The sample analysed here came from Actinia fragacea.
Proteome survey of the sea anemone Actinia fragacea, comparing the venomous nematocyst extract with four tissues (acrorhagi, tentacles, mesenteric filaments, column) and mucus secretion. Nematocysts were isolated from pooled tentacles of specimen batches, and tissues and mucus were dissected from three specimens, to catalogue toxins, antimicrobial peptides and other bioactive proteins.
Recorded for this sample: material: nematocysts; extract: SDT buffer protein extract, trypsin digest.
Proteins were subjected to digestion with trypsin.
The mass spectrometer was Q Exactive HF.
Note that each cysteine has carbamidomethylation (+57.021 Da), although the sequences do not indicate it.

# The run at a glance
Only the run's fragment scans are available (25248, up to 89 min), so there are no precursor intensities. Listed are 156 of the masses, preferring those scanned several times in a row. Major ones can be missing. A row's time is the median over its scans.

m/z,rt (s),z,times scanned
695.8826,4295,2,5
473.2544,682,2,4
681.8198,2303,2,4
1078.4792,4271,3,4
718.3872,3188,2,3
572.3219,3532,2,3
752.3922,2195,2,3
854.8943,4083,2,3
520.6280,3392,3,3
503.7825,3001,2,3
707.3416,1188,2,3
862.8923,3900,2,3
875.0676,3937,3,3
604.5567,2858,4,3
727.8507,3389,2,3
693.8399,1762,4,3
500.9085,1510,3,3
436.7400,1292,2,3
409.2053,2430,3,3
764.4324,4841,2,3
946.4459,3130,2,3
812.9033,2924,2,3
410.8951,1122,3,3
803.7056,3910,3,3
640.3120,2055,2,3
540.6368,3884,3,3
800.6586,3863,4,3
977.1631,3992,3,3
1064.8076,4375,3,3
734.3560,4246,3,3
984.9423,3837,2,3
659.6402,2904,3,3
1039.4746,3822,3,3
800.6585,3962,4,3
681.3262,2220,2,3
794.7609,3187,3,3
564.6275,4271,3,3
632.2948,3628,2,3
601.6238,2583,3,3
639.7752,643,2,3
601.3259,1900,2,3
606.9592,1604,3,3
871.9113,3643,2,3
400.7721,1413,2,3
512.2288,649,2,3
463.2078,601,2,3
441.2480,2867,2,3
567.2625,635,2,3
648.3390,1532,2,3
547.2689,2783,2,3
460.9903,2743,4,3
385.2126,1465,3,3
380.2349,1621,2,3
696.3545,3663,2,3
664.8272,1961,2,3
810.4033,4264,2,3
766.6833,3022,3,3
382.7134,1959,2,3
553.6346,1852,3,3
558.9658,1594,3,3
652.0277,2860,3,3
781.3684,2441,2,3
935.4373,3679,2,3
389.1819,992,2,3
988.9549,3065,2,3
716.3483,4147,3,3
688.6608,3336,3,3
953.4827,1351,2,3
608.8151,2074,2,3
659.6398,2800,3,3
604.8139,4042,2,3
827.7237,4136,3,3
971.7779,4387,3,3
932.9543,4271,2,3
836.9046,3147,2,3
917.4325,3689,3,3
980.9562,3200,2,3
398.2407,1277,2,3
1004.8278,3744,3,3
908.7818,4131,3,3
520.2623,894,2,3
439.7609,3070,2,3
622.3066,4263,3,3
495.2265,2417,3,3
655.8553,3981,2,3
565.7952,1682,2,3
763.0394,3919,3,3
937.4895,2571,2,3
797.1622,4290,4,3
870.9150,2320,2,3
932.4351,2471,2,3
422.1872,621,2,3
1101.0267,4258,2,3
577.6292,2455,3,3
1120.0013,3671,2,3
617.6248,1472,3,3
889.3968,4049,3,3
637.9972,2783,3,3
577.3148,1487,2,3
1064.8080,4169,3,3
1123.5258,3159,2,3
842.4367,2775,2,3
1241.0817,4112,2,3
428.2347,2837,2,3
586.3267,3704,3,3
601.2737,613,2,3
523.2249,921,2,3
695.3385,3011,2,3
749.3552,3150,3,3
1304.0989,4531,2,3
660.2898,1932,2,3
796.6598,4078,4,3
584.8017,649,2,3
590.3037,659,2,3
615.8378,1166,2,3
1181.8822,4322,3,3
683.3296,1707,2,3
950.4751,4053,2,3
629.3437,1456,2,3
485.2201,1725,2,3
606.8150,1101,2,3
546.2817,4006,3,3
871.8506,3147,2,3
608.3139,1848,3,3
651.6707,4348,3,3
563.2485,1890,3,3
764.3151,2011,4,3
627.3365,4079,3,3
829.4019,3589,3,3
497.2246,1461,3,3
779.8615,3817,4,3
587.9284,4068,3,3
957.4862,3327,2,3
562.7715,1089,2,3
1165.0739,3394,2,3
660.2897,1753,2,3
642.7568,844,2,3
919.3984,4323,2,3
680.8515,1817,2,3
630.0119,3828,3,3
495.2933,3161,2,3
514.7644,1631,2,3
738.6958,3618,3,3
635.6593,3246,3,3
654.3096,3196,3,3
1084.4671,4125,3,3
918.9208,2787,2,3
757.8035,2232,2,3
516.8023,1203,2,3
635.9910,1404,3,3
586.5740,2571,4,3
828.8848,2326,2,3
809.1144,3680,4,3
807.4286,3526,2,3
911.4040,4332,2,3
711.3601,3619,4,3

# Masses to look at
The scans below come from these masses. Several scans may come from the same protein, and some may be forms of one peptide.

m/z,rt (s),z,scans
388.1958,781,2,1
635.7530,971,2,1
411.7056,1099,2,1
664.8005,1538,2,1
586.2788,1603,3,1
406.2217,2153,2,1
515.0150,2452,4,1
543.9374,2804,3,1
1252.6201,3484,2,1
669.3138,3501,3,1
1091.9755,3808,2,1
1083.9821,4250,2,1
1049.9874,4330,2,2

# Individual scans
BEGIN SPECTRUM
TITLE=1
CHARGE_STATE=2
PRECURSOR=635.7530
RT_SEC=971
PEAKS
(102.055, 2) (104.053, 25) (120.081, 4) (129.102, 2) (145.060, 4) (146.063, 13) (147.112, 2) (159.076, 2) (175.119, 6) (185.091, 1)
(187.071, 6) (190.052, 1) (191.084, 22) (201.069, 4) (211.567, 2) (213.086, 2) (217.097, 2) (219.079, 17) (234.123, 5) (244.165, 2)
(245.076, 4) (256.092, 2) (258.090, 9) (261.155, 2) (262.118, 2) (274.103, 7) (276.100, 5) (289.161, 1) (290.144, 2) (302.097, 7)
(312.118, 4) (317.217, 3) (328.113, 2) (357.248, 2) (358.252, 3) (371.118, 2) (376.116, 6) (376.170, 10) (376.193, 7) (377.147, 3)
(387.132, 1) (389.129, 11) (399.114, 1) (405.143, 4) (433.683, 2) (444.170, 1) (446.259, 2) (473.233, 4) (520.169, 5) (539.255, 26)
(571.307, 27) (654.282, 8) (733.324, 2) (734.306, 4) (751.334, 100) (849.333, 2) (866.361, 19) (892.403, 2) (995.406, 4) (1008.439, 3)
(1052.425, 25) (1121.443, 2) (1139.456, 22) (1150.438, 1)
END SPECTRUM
Peak annotations:
- y1 +R, 175.119
- y2 +N, 289.161
- y3 +S, 376.193
- y4 +Y, 539.255
- y5 +D, 654.282
- y6 +P, 751.334
- y6(2+), 376.170
- y7 +D, 866.361
- y7(2+), 433.683
- y8 +E, 995.406
- y9 +G, 1052.425
- y10 +S, 1139.456
- b2 +MS, 219.079
- b3 +G, 276.100
- b4 +E, 405.143
- b5 +D, 520.169
- y6-H2O, 733.324
- y6-NH3, 734.306
- y7-NH3, 849.333
- y10-H2O, 1121.443
- b2-H2O, 201.069
- b3-H2O, 258.090
- b4-H2O, 387.132
- a2, 191.084
- a4, 377.147
- internal-SG, 145.060
- internal-GE-CO, 159.076
- internal-DP-CO, 185.091
- internal-GE, 187.071
- internal-DP, 213.086
- internal-ED, 245.076
- internal-SGE-H2O, 256.092
- internal-SGE, 274.103
- internal-GED, 302.097
- internal-DPD, 328.113
- internal-SGED, 389.129
- imm(E), 102.055
- imm(M), 104.053
Match: MSGEDPDYSNR
ID confidence: very high, 99%
Protein: Catalase (LOC116300772, A0A6P8IFP3, Actinia tenebrosa)

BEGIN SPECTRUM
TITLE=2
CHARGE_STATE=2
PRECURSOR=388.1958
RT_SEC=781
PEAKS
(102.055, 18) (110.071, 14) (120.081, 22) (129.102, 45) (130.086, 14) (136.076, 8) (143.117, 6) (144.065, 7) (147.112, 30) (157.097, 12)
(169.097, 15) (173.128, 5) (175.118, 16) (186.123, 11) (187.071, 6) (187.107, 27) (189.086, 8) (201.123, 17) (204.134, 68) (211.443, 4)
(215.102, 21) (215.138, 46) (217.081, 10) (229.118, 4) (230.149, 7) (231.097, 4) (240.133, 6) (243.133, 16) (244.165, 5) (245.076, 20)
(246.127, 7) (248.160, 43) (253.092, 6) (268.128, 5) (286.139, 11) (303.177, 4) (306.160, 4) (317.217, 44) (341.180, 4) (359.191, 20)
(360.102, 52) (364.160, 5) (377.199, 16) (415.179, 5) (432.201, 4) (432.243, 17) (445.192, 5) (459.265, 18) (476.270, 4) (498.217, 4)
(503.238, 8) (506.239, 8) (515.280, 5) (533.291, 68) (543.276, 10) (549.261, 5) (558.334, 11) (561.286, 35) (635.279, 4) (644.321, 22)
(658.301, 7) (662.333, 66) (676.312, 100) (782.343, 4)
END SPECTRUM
Peak annotations:
- y1 +K, 147.112
- y2 +G, 204.134
- y3 +I, 317.217
- y4 +D, 432.243
- y5 +E, 561.286
- y6 +D, 676.312
- b2 +VD, 215.102
- y1-H2O, 129.102
- y1-NH3, 130.086
- y2-H2O, 186.123
- y5-H2O, 543.276
- y6-H2O, 658.301
- a2, 187.107
- internal-DIG, 286.139
- internal-DED, 360.102
- internal-EDIG, 415.179
- imm(E), 102.055
Match: VDEDIGK
ID confidence: very high, 99%
Protein: Endoplasmin-like (LOC116304863, A0A6P8IX34, Actinia tenebrosa)

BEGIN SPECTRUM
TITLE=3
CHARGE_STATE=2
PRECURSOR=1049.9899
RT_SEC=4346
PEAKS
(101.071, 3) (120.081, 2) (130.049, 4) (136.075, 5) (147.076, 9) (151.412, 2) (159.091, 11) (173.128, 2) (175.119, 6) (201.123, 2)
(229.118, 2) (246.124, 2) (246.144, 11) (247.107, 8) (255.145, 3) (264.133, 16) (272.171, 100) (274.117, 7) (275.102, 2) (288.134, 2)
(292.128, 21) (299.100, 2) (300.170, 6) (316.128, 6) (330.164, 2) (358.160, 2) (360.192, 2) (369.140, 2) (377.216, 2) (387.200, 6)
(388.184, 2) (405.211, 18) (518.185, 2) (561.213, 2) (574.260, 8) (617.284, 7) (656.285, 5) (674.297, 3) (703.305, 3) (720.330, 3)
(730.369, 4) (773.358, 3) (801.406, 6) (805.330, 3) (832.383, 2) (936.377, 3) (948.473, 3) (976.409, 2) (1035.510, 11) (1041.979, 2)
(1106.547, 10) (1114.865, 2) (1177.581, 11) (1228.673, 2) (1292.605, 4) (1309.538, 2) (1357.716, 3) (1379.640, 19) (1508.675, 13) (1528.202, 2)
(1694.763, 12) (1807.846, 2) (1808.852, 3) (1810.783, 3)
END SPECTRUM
Peak annotations:
- y1 +R, 175.119
- y2 +P, 272.171
- y3 +D, 387.200
- y5 +TE, 617.284
- y6 +I, 730.369
- y7 +A, 801.406
- y8 +F, 948.473
- y9 +S, 1035.510
- y10 +A, 1106.547
- y11 +A, 1177.581
- y12 +D, 1292.605
- y13 +S, 1379.640
- y14 +E, 1508.675
- y15 +W, 1694.763
- y16 +I, 1807.846
- b2 +QY, 292.128
- b3 +I, 405.211
- b5 +WE, 720.330
- y2-NH3, 255.145
- b2-H2O, 274.117
- b2-NH3, 275.102
- b3-NH3, 388.184
- b4-NH3, 574.260
- b5-NH3, 703.305
- b8-NH3, 976.409
- b16-NH3, 1810.783
- a1, 101.071
- a2, 264.133
- a3, 377.216
- internal-WE-CO, 288.134
- internal-IW, 300.170
- internal-WE, 316.128
- internal-WESD, 518.185
- imm(F), 120.081
- imm(Y), 136.075
- imm(W), 159.091
- y16+i, 1808.852
Match: QYIWESDAASFAITEDPR
ID confidence: very high, 99%
Protein: Endoplasmin-like (LOC116304863, A0A6P8IX34, Actinia tenebrosa)

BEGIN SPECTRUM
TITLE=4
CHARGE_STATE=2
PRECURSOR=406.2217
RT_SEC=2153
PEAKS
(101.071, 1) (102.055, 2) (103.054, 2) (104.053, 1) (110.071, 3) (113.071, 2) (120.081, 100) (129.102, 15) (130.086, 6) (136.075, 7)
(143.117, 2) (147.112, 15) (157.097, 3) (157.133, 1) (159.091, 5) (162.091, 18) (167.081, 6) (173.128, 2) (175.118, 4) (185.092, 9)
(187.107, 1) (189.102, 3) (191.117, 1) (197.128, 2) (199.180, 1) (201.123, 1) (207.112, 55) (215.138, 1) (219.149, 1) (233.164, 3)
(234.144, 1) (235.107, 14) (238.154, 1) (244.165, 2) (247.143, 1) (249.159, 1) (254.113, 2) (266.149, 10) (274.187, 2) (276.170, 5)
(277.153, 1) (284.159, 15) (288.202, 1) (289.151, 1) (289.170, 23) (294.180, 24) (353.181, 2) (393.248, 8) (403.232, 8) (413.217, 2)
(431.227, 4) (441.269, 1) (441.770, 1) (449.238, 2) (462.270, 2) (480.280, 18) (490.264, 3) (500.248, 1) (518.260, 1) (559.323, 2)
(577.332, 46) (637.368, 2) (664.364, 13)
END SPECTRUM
Peak annotations:
- y1 +K, 147.112
- y2 +F, 294.180
- y3 +V, 393.248
- y4 +S, 480.280
- y5 +P, 577.332
- y5(2+), 289.170
- y6 +S, 664.364
- b2 +FS, 235.107
- b5 +PSV, 518.260
- y1-H2O, 129.102
- y1-NH3, 130.086
- y2-H2O, 276.170
- y2-NH3, 277.153
- y4-H2O, 462.270
- y5-H2O, 559.323
- b5-H2O, 500.248
- a2, 207.112
- a5, 490.264
- internal-SP-CO, 157.097
- internal-SP-H2O, 167.081
- internal-SP, 185.092
- internal-SV, 187.107
- internal-VF-CO, 219.149
- internal-VF, 247.143
- internal-PSV-H2O, 266.149
- internal-PSV, 284.159
- internal-PSVF, 431.227
- imm(F), 120.081
Match: FSPSVFK
ID confidence: very high, 98%
Protein: Catalase (LOC116300772, A0A6P8IFP3, Actinia tenebrosa)

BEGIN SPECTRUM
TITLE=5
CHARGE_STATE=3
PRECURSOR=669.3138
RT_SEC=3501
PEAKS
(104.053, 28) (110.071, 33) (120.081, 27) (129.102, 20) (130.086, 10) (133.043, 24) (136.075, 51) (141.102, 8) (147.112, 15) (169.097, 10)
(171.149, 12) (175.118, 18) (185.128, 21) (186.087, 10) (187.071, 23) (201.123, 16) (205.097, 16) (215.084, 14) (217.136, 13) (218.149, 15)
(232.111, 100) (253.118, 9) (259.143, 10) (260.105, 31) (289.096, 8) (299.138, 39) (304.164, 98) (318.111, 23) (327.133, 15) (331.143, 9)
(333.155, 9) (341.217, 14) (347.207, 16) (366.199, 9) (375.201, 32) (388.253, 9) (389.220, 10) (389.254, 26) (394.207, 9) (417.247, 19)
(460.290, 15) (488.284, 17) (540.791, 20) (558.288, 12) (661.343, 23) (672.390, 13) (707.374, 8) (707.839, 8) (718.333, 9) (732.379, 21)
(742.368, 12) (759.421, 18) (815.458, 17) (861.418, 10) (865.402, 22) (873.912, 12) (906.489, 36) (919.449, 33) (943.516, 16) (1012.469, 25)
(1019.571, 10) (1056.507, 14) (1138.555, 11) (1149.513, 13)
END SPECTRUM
Peak annotations:
- y1 +K, 147.112
- y2 +A, 218.149
- y4 +GI, 388.253
- y7 +FGN(+0.98), 707.374
- y9 +PD, 919.449
- y10 +H, 1056.507
- y13(2+) +MQV, 707.839
- y16(2+) +ANF, 873.912
- b2 +CV, 260.105
- b3 +A, 331.143
- y1-H2O, 129.102
- y1-NH3, 130.086
- y2-NH3, 201.123
- y11-NH3, 1138.555
- y16-NH3(2+), 865.402
- a1, 133.043
- a2, 232.111
- internal-ANF, 333.155
- imm(M), 104.053
- imm(H), 110.071
- imm(F), 120.081
Match: CVANFMQVHPDFGN(+0.98)GIAK
ID confidence: high, 95%
Protein: Catalase (LOC116300772, A0A6P8IFP3, Actinia tenebrosa)

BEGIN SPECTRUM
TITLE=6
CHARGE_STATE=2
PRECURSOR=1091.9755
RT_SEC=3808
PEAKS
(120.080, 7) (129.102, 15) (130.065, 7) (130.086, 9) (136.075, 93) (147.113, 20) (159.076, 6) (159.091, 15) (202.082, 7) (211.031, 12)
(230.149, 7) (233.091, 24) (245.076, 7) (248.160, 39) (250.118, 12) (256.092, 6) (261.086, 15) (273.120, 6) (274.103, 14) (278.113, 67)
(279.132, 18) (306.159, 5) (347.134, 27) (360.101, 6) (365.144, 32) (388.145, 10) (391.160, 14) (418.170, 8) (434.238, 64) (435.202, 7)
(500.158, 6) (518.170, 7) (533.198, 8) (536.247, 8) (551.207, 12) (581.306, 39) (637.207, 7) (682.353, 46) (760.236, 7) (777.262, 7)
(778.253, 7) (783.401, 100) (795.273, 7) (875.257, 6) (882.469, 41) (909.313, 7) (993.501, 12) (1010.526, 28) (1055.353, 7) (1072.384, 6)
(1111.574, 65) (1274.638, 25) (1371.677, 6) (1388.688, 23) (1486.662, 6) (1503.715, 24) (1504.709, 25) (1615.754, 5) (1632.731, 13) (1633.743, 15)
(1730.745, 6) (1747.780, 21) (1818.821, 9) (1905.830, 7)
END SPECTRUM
Peak annotations: none
Match: no reliable match

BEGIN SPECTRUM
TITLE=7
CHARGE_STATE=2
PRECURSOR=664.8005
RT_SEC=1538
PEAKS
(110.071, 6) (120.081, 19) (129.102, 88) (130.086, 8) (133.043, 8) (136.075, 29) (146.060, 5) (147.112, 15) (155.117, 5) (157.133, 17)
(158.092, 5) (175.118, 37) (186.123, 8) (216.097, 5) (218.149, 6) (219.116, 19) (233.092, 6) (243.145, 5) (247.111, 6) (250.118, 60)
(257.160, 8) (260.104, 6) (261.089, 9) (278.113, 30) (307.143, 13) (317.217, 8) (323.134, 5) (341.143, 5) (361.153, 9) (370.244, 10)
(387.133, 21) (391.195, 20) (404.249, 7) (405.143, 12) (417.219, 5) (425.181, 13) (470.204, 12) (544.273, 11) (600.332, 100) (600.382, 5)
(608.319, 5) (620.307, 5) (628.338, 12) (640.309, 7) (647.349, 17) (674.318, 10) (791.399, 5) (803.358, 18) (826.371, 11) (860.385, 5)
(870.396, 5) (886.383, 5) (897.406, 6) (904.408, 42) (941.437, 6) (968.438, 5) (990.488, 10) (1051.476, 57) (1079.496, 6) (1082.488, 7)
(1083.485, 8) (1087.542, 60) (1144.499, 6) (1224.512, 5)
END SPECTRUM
Peak annotations:
- y1 +K, 147.112
- y2 +C, 307.143
- y3 +Y, 470.204
- y5 +AV, 640.309
- y7 +GE, 826.371
- y8 +A, 897.406
- y9 +A, 968.438
- y10 +N, 1082.488
- b2 +M(+15.99)V, 247.111
- b3 +N, 361.153
- y1-H2O, 129.102
- y1-NH3, 130.086
- a2, 219.116
- imm(C(cam)), 133.043
- imm(Y), 136.075
- y10+i, 1083.485
Match: M(+15.99)VNAAGEAVYCK
ID confidence: high, 90%
Protein: Catalase (LOC116300772, A0A6P8IFP3, Actinia tenebrosa)
Probably co-isolated: GGKPGEAICELAK (2+), giving y2 218.149, b3 243.145, y5 620.307, y9 990.488, y10 1087.542

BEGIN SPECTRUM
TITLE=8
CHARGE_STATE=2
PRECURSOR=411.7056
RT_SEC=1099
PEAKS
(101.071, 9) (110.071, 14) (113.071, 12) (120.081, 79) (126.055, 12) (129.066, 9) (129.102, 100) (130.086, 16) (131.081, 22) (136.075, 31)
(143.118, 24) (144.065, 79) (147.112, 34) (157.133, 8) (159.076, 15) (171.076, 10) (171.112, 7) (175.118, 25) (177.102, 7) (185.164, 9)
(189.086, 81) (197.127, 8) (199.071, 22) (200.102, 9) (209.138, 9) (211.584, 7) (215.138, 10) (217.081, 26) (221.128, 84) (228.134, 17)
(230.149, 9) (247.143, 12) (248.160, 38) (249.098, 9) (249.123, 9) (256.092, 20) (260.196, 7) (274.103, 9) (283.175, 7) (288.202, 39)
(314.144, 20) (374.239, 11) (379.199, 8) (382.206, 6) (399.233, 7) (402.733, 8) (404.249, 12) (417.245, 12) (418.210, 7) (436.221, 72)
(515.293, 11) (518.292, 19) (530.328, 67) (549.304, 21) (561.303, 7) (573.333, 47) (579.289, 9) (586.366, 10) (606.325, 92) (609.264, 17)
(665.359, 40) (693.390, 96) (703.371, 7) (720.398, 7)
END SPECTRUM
Peak annotations:
- y1 +K, 147.112
- y2 +T, 248.160
- y3 +M, 379.199
- y4 +G, 436.221
- y5 +I, 549.304
- y6 +G, 606.325
- b2 +DT, 217.081
- b3 +G, 274.103
- y1-H2O, 129.102
- y1-NH3, 130.086
- y2-H2O, 230.149
- y4-H2O, 418.210
- b2-H2O, 199.071
- b3-H2O, 256.092
- a2, 189.086
- internal-GIG, 228.134
Match: DTGIGMTK
ID confidence: very high, 99%
Protein: Endoplasmin-like (LOC116304863, A0A6P8IX34, Actinia tenebrosa)

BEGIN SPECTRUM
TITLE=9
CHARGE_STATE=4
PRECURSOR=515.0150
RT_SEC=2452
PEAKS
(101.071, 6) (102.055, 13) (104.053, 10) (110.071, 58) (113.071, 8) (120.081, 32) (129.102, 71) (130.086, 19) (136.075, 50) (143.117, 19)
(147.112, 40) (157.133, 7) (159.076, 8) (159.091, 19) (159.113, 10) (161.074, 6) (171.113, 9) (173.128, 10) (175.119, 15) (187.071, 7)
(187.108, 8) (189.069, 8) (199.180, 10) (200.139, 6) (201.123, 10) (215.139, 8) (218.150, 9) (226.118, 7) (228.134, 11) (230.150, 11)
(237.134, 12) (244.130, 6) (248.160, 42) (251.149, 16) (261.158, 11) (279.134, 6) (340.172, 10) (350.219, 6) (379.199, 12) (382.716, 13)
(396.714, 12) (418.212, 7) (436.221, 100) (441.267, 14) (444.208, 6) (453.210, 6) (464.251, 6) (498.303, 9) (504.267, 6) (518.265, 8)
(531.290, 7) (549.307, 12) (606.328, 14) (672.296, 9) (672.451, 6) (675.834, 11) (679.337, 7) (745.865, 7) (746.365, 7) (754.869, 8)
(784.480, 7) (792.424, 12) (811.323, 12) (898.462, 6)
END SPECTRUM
Compared with scan 8, the neutral mass is about 1234.63 Da heavier. The peaks in common include that scan's y1, y2, y3, y4, y5 and y6.
Peak annotations:
- y1 +K, 147.112
- y2 +T, 248.160
- y3 +M, 379.199
- y4 +G, 436.221
- y5 +I, 549.307
- y6 +G, 606.328
- b2 +AD, 187.071
- b4 +KE, 444.208
- b6 +NN, 672.296
- b8 +IL, 898.462
- b9(2+) +H, 518.265
- b12(2+) +VTD, 675.834
- b14(2+) +TG, 754.869
- y1-H2O, 129.102
- y1-NH3, 130.086
- y2-H2O, 230.150
- y4-H2O, 418.212
- y5-H2O, 531.290
- b14-H2O(2+), 745.865
- a2, 159.076
- internal-GI-CO, 143.117
- internal-GM-CO, 161.074
- internal-GI, 171.113
- internal-VT-CO, 173.128
- internal-GM, 189.069
- internal-NI-CO, 200.139
- internal-VT, 201.123
- internal-NI, 228.134
- internal-HV, 237.134
- internal-DK, 244.130
- internal-LH, 251.149
- internal-LHV, 350.219
- internal-HVTD, 453.210
- imm(E), 102.055
- imm(M), 104.053
- imm(H), 110.071
- b14-H2O(2+)+i, 746.365
Match: ADKENNILHVTDTGIGMTK
ID confidence: very high, 99%
Protein: Endoplasmin-like (LOC116304863, A0A6P8IX34, Actinia tenebrosa)

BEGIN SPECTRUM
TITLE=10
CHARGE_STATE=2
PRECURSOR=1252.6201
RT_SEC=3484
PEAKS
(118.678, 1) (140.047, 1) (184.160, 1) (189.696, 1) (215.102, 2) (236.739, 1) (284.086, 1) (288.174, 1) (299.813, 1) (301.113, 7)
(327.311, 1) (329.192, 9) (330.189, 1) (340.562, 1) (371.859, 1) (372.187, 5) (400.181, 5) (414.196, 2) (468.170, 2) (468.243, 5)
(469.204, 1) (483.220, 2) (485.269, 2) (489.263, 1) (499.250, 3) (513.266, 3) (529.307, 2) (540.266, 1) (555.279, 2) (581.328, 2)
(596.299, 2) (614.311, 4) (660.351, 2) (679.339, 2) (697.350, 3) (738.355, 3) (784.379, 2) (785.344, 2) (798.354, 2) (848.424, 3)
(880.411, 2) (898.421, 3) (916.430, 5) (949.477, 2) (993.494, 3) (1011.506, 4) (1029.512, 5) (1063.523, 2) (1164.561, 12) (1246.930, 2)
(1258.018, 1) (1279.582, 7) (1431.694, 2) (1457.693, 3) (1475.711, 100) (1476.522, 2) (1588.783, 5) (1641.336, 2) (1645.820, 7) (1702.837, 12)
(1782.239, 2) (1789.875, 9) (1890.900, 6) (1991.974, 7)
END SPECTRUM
Peak annotations:
- y3 +GPR, 329.192
- y5 +TV, 529.307
- y6 +M, 660.351
- y8 +ST, 848.424
- y9 +T, 949.477
- y10 +N, 1063.523
- y11 +T, 1164.561
- y12 +D, 1279.582
- y14 +PV, 1475.711
- y14(2+), 738.355
- y15 +I, 1588.783
- y16 +G, 1645.820
- y17 +G, 1702.837
- y18 +S, 1789.875
- y19 +T, 1890.900
- y20 +T, 1991.974
- b3 +GQD, 301.113
- b4 +V, 400.181
- b5 +L, 513.266
- b6 +T, 614.311
- b10, 916.430
- b11 +I, 1029.512
- y14-H2O, 1457.693
- b3-NH3, 284.086
- b6-H2O, 596.299
- b7-H2O, 697.350
- b8-H2O, 784.379
- b10-H2O, 898.421
- b11-H2O, 1011.506
- a4, 372.187
- a5, 485.269
- internal-DV, 215.102
Match: GQDVLTTSGGIPVDTNTSTMTVGPR
ID confidence: very high, 99%
Protein: Catalase (LOC116300772, A0A6P8IFP3, Actinia tenebrosa)

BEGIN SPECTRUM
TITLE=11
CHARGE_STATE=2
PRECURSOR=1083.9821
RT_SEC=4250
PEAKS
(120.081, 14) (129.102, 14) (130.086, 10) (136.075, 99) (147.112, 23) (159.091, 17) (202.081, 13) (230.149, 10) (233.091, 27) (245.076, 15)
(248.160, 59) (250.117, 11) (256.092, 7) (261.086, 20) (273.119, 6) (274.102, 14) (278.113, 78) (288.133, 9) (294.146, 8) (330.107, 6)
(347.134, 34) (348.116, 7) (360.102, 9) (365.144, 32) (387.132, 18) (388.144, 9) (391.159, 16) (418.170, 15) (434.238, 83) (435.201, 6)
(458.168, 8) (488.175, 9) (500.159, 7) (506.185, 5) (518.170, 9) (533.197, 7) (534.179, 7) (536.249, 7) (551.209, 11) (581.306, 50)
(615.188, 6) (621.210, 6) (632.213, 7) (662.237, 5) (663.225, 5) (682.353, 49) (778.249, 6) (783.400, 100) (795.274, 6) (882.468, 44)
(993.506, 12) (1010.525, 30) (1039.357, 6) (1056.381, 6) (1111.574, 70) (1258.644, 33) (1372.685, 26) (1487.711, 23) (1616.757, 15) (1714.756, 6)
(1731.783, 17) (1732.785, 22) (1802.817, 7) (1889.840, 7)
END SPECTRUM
Peak annotations:
- y1 +K, 147.112
- y2 +T, 248.160
- y3 +W, 434.238
- y4 +F, 581.306
- y5 +T, 682.353
- y6 +T, 783.400
- y7 +V, 882.468
- y8 +Q, 1010.525
- y9 +T, 1111.574
- y10 +F, 1258.644
- y11 +N, 1372.685
- y12 +D, 1487.711
- y13 +E, 1616.757
- y14 +D, 1731.783
- y15 +A, 1802.817
- y16 +S, 1889.840
- b2 +YN, 278.113
- b3 +S, 365.144
- b5 +AD, 551.209
- b7 +ED, 795.274
- b9 +NF, 1056.381
- y1-H2O, 129.102
- y1-NH3, 130.086
- y2-H2O, 230.149
- y8-NH3, 993.506
- y14-NH3, 1714.756
- b2-NH3, 261.086
- b3-H2O, 347.134
- b3-NH3, 348.116
- b4-H2O, 418.170
- b5-H2O, 533.197
- b5-NH3, 534.179
- b6-H2O, 662.237
- b6-NH3, 663.225
- b7-NH3, 778.249
- b9-NH3, 1039.357
- a2, 250.117
- internal-NS, 202.081
- internal-DE, 245.076
- internal-SAD-H2O, 256.092
- internal-NSA, 273.119
- internal-SAD, 274.102
- internal-WT, 288.133
- internal-DED, 360.102
- internal-NSAD, 388.144
- internal-TFW, 435.201
- internal-EDNF, 506.185
- internal-TTFW, 536.249
- imm(F), 120.081
- imm(Y), 136.075
- imm(W), 159.091
- y14+i, 1732.785
Match: YNSADEDNFTQVTTFWTK
ID confidence: very high, 99%
Protein: Catalase (LOC116300772, A0A6P8IFP3, Actinia tenebrosa)

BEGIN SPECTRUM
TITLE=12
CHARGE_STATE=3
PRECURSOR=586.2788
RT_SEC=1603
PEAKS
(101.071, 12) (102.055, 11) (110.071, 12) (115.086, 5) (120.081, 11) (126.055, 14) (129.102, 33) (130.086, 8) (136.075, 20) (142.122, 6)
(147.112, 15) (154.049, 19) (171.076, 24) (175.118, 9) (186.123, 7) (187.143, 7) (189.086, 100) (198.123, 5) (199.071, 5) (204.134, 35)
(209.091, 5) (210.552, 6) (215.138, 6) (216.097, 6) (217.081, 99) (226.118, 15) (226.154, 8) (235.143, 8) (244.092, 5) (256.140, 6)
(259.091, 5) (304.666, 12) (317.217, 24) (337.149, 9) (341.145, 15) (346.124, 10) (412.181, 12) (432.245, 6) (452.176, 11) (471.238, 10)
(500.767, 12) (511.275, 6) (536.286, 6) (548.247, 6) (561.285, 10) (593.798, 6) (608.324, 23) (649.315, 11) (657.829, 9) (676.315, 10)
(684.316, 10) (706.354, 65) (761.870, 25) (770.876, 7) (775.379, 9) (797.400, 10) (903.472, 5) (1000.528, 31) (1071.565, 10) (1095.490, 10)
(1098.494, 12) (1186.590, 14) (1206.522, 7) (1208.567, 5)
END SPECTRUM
Relative to scan 2, the neutral mass is about 981.44 Da heavier. Recurring here: scan 2's y1, y2, y3, y4, y5 and y6.
Peak annotations:
- y1 +K, 147.112
- y2 +G, 204.134
- y3 +I, 317.217
- y4 +D, 432.245
- y5 +E, 561.285
- y6 +D, 676.315
- y7 +V, 775.379
- y8 +K, 903.472
- y9 +P, 1000.528
- y9(2+), 500.767
- y10 +A, 1071.565
- y10(2+), 536.286
- y11 +D, 1186.590
- y11(2+), 593.798
- y12(2+) +Q, 657.829
- y13(2+) +P, 706.354
- y13(3+), 471.238
- y14(2+) +E, 770.876
- b2 +SE, 217.081
- b3 +E, 346.124
- y1-H2O, 129.102
- y1-NH3, 130.086
- y2-H2O, 186.123
- y12-NH3(2+), 649.315
- y14-H2O(2+), 761.870
- b2-H2O, 199.071
- a2, 189.086
- internal-PQ-CO, 198.123
- internal-QD-CO, 216.097
- internal-PQ, 226.118
- internal-PK, 226.154
- internal-QD, 244.092
- internal-EE, 259.091
- internal-PQD, 341.145
- internal-PQDA, 412.181
- internal-PKVDED, 684.316
- imm(Q), 101.071
- imm(E), 102.055
Match: SEEPQDAPKVDEDIGK
ID confidence: very high, 99%
Protein: Endoplasmin-like (LOC116304863, A0A6P8IX34, Actinia tenebrosa)

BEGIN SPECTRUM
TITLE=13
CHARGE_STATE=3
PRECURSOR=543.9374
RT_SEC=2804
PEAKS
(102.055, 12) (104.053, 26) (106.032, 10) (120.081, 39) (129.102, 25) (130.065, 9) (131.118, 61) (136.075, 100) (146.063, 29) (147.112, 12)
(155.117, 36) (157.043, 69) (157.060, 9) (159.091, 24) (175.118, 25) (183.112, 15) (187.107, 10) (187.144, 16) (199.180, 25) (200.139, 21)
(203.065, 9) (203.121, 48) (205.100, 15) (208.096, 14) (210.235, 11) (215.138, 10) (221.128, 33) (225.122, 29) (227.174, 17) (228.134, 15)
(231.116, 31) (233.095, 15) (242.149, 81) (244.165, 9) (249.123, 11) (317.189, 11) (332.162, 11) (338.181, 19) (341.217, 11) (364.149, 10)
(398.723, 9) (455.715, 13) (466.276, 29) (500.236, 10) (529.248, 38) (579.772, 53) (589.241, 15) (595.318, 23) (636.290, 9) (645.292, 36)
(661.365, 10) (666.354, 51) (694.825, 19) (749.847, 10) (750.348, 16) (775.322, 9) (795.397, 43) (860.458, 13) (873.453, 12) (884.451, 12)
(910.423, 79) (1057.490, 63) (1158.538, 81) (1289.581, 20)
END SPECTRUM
Peak annotations:
- y1 +R, 175.118
- y2 +Y, 338.181
- y3 +K, 466.276
- y4 +E, 595.318
- y5 +A, 666.354
- y6 +E, 795.397
- y7 +D, 910.423
- y7(2+), 455.715
- y8 +F, 1057.490
- y8(2+), 529.248
- y9 +T, 1158.538
- y9(2+), 579.772
- y10 +M, 1289.581
- y10(2+), 645.292
- y11(2+) +V, 694.825
- b2 +IQ, 242.149
- b3 +V, 341.217
- y10-H2O(2+), 636.290
- y12-H2O(2+), 749.847
- y12-NH3(2+), 750.348
- b2-NH3, 225.122
- internal-QV-CO, 200.139
- internal-VM-CO, 203.121
- internal-MT-CO, 205.100
- internal-TF-CO, 221.128
- internal-QV, 228.134
- internal-VM, 231.116
- internal-MT, 233.095
- internal-TF, 249.123
- internal-VMT, 332.162
- internal-TFD, 364.149
- imm(E), 102.055
- imm(M), 104.053
- imm(F), 120.081
- imm(Y), 136.075
Match: IQVMTFDEAEKYR
ID confidence: very high, 99%
Protein: Catalase (LOC116300772, A0A6P8IFP3, Actinia tenebrosa)

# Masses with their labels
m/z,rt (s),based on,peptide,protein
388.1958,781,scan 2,VDEDIGK,Endoplasmin-like (A0A6P8IX34)
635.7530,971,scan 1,MSGEDPDYSNR,Catalase (A0A6P8IFP3)
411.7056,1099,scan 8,DTGIGMTK,Endoplasmin-like (A0A6P8IX34)
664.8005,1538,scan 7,M(+15.99)VNAAGEAVYCK,Catalase (A0A6P8IFP3)
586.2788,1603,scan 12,SEEPQDAPKVDEDIGK,Endoplasmin-like (A0A6P8IX34)
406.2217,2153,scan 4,FSPSVFK,Catalase (A0A6P8IFP3)
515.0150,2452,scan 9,ADKENNILHVTDTGIGMTK,Endoplasmin-like (A0A6P8IX34)
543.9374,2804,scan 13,IQVMTFDEAEKYR,Catalase (A0A6P8IFP3)
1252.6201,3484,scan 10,GQDVLTTSGGIPVDTNTSTMTVGPR,Catalase (A0A6P8IFP3)
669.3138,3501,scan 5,CVANFMQVHPDFGN(+0.98)GIAK,Catalase (A0A6P8IFP3)
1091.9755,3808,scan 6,unknown,-
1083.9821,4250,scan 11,YNSADEDNFTQVTTFWTK,Catalase (A0A6P8IFP3)
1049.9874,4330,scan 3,QYIWESDAASFAITEDPR,Endoplasmin-like (A0A6P8IX34)

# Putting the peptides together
- Scans 1, 4, 5, 7, 10, 11 and 13: 7 peptides of Catalase (LOC116300772, A0A6P8IFP3, Actinia tenebrosa). These scans cover residues 20-44, 219-230, 250-260, 278-290, 414-420, 428-445 and 474-491 of its 509 residues.
- Scans 2, 3, 8, 9 and 12: 5 peptides of Endoplasmin-like (LOC116304863, A0A6P8IX34, Actinia tenebrosa). These scans cover residues 29-44, 145-163 and 228-245 of its 859 residues.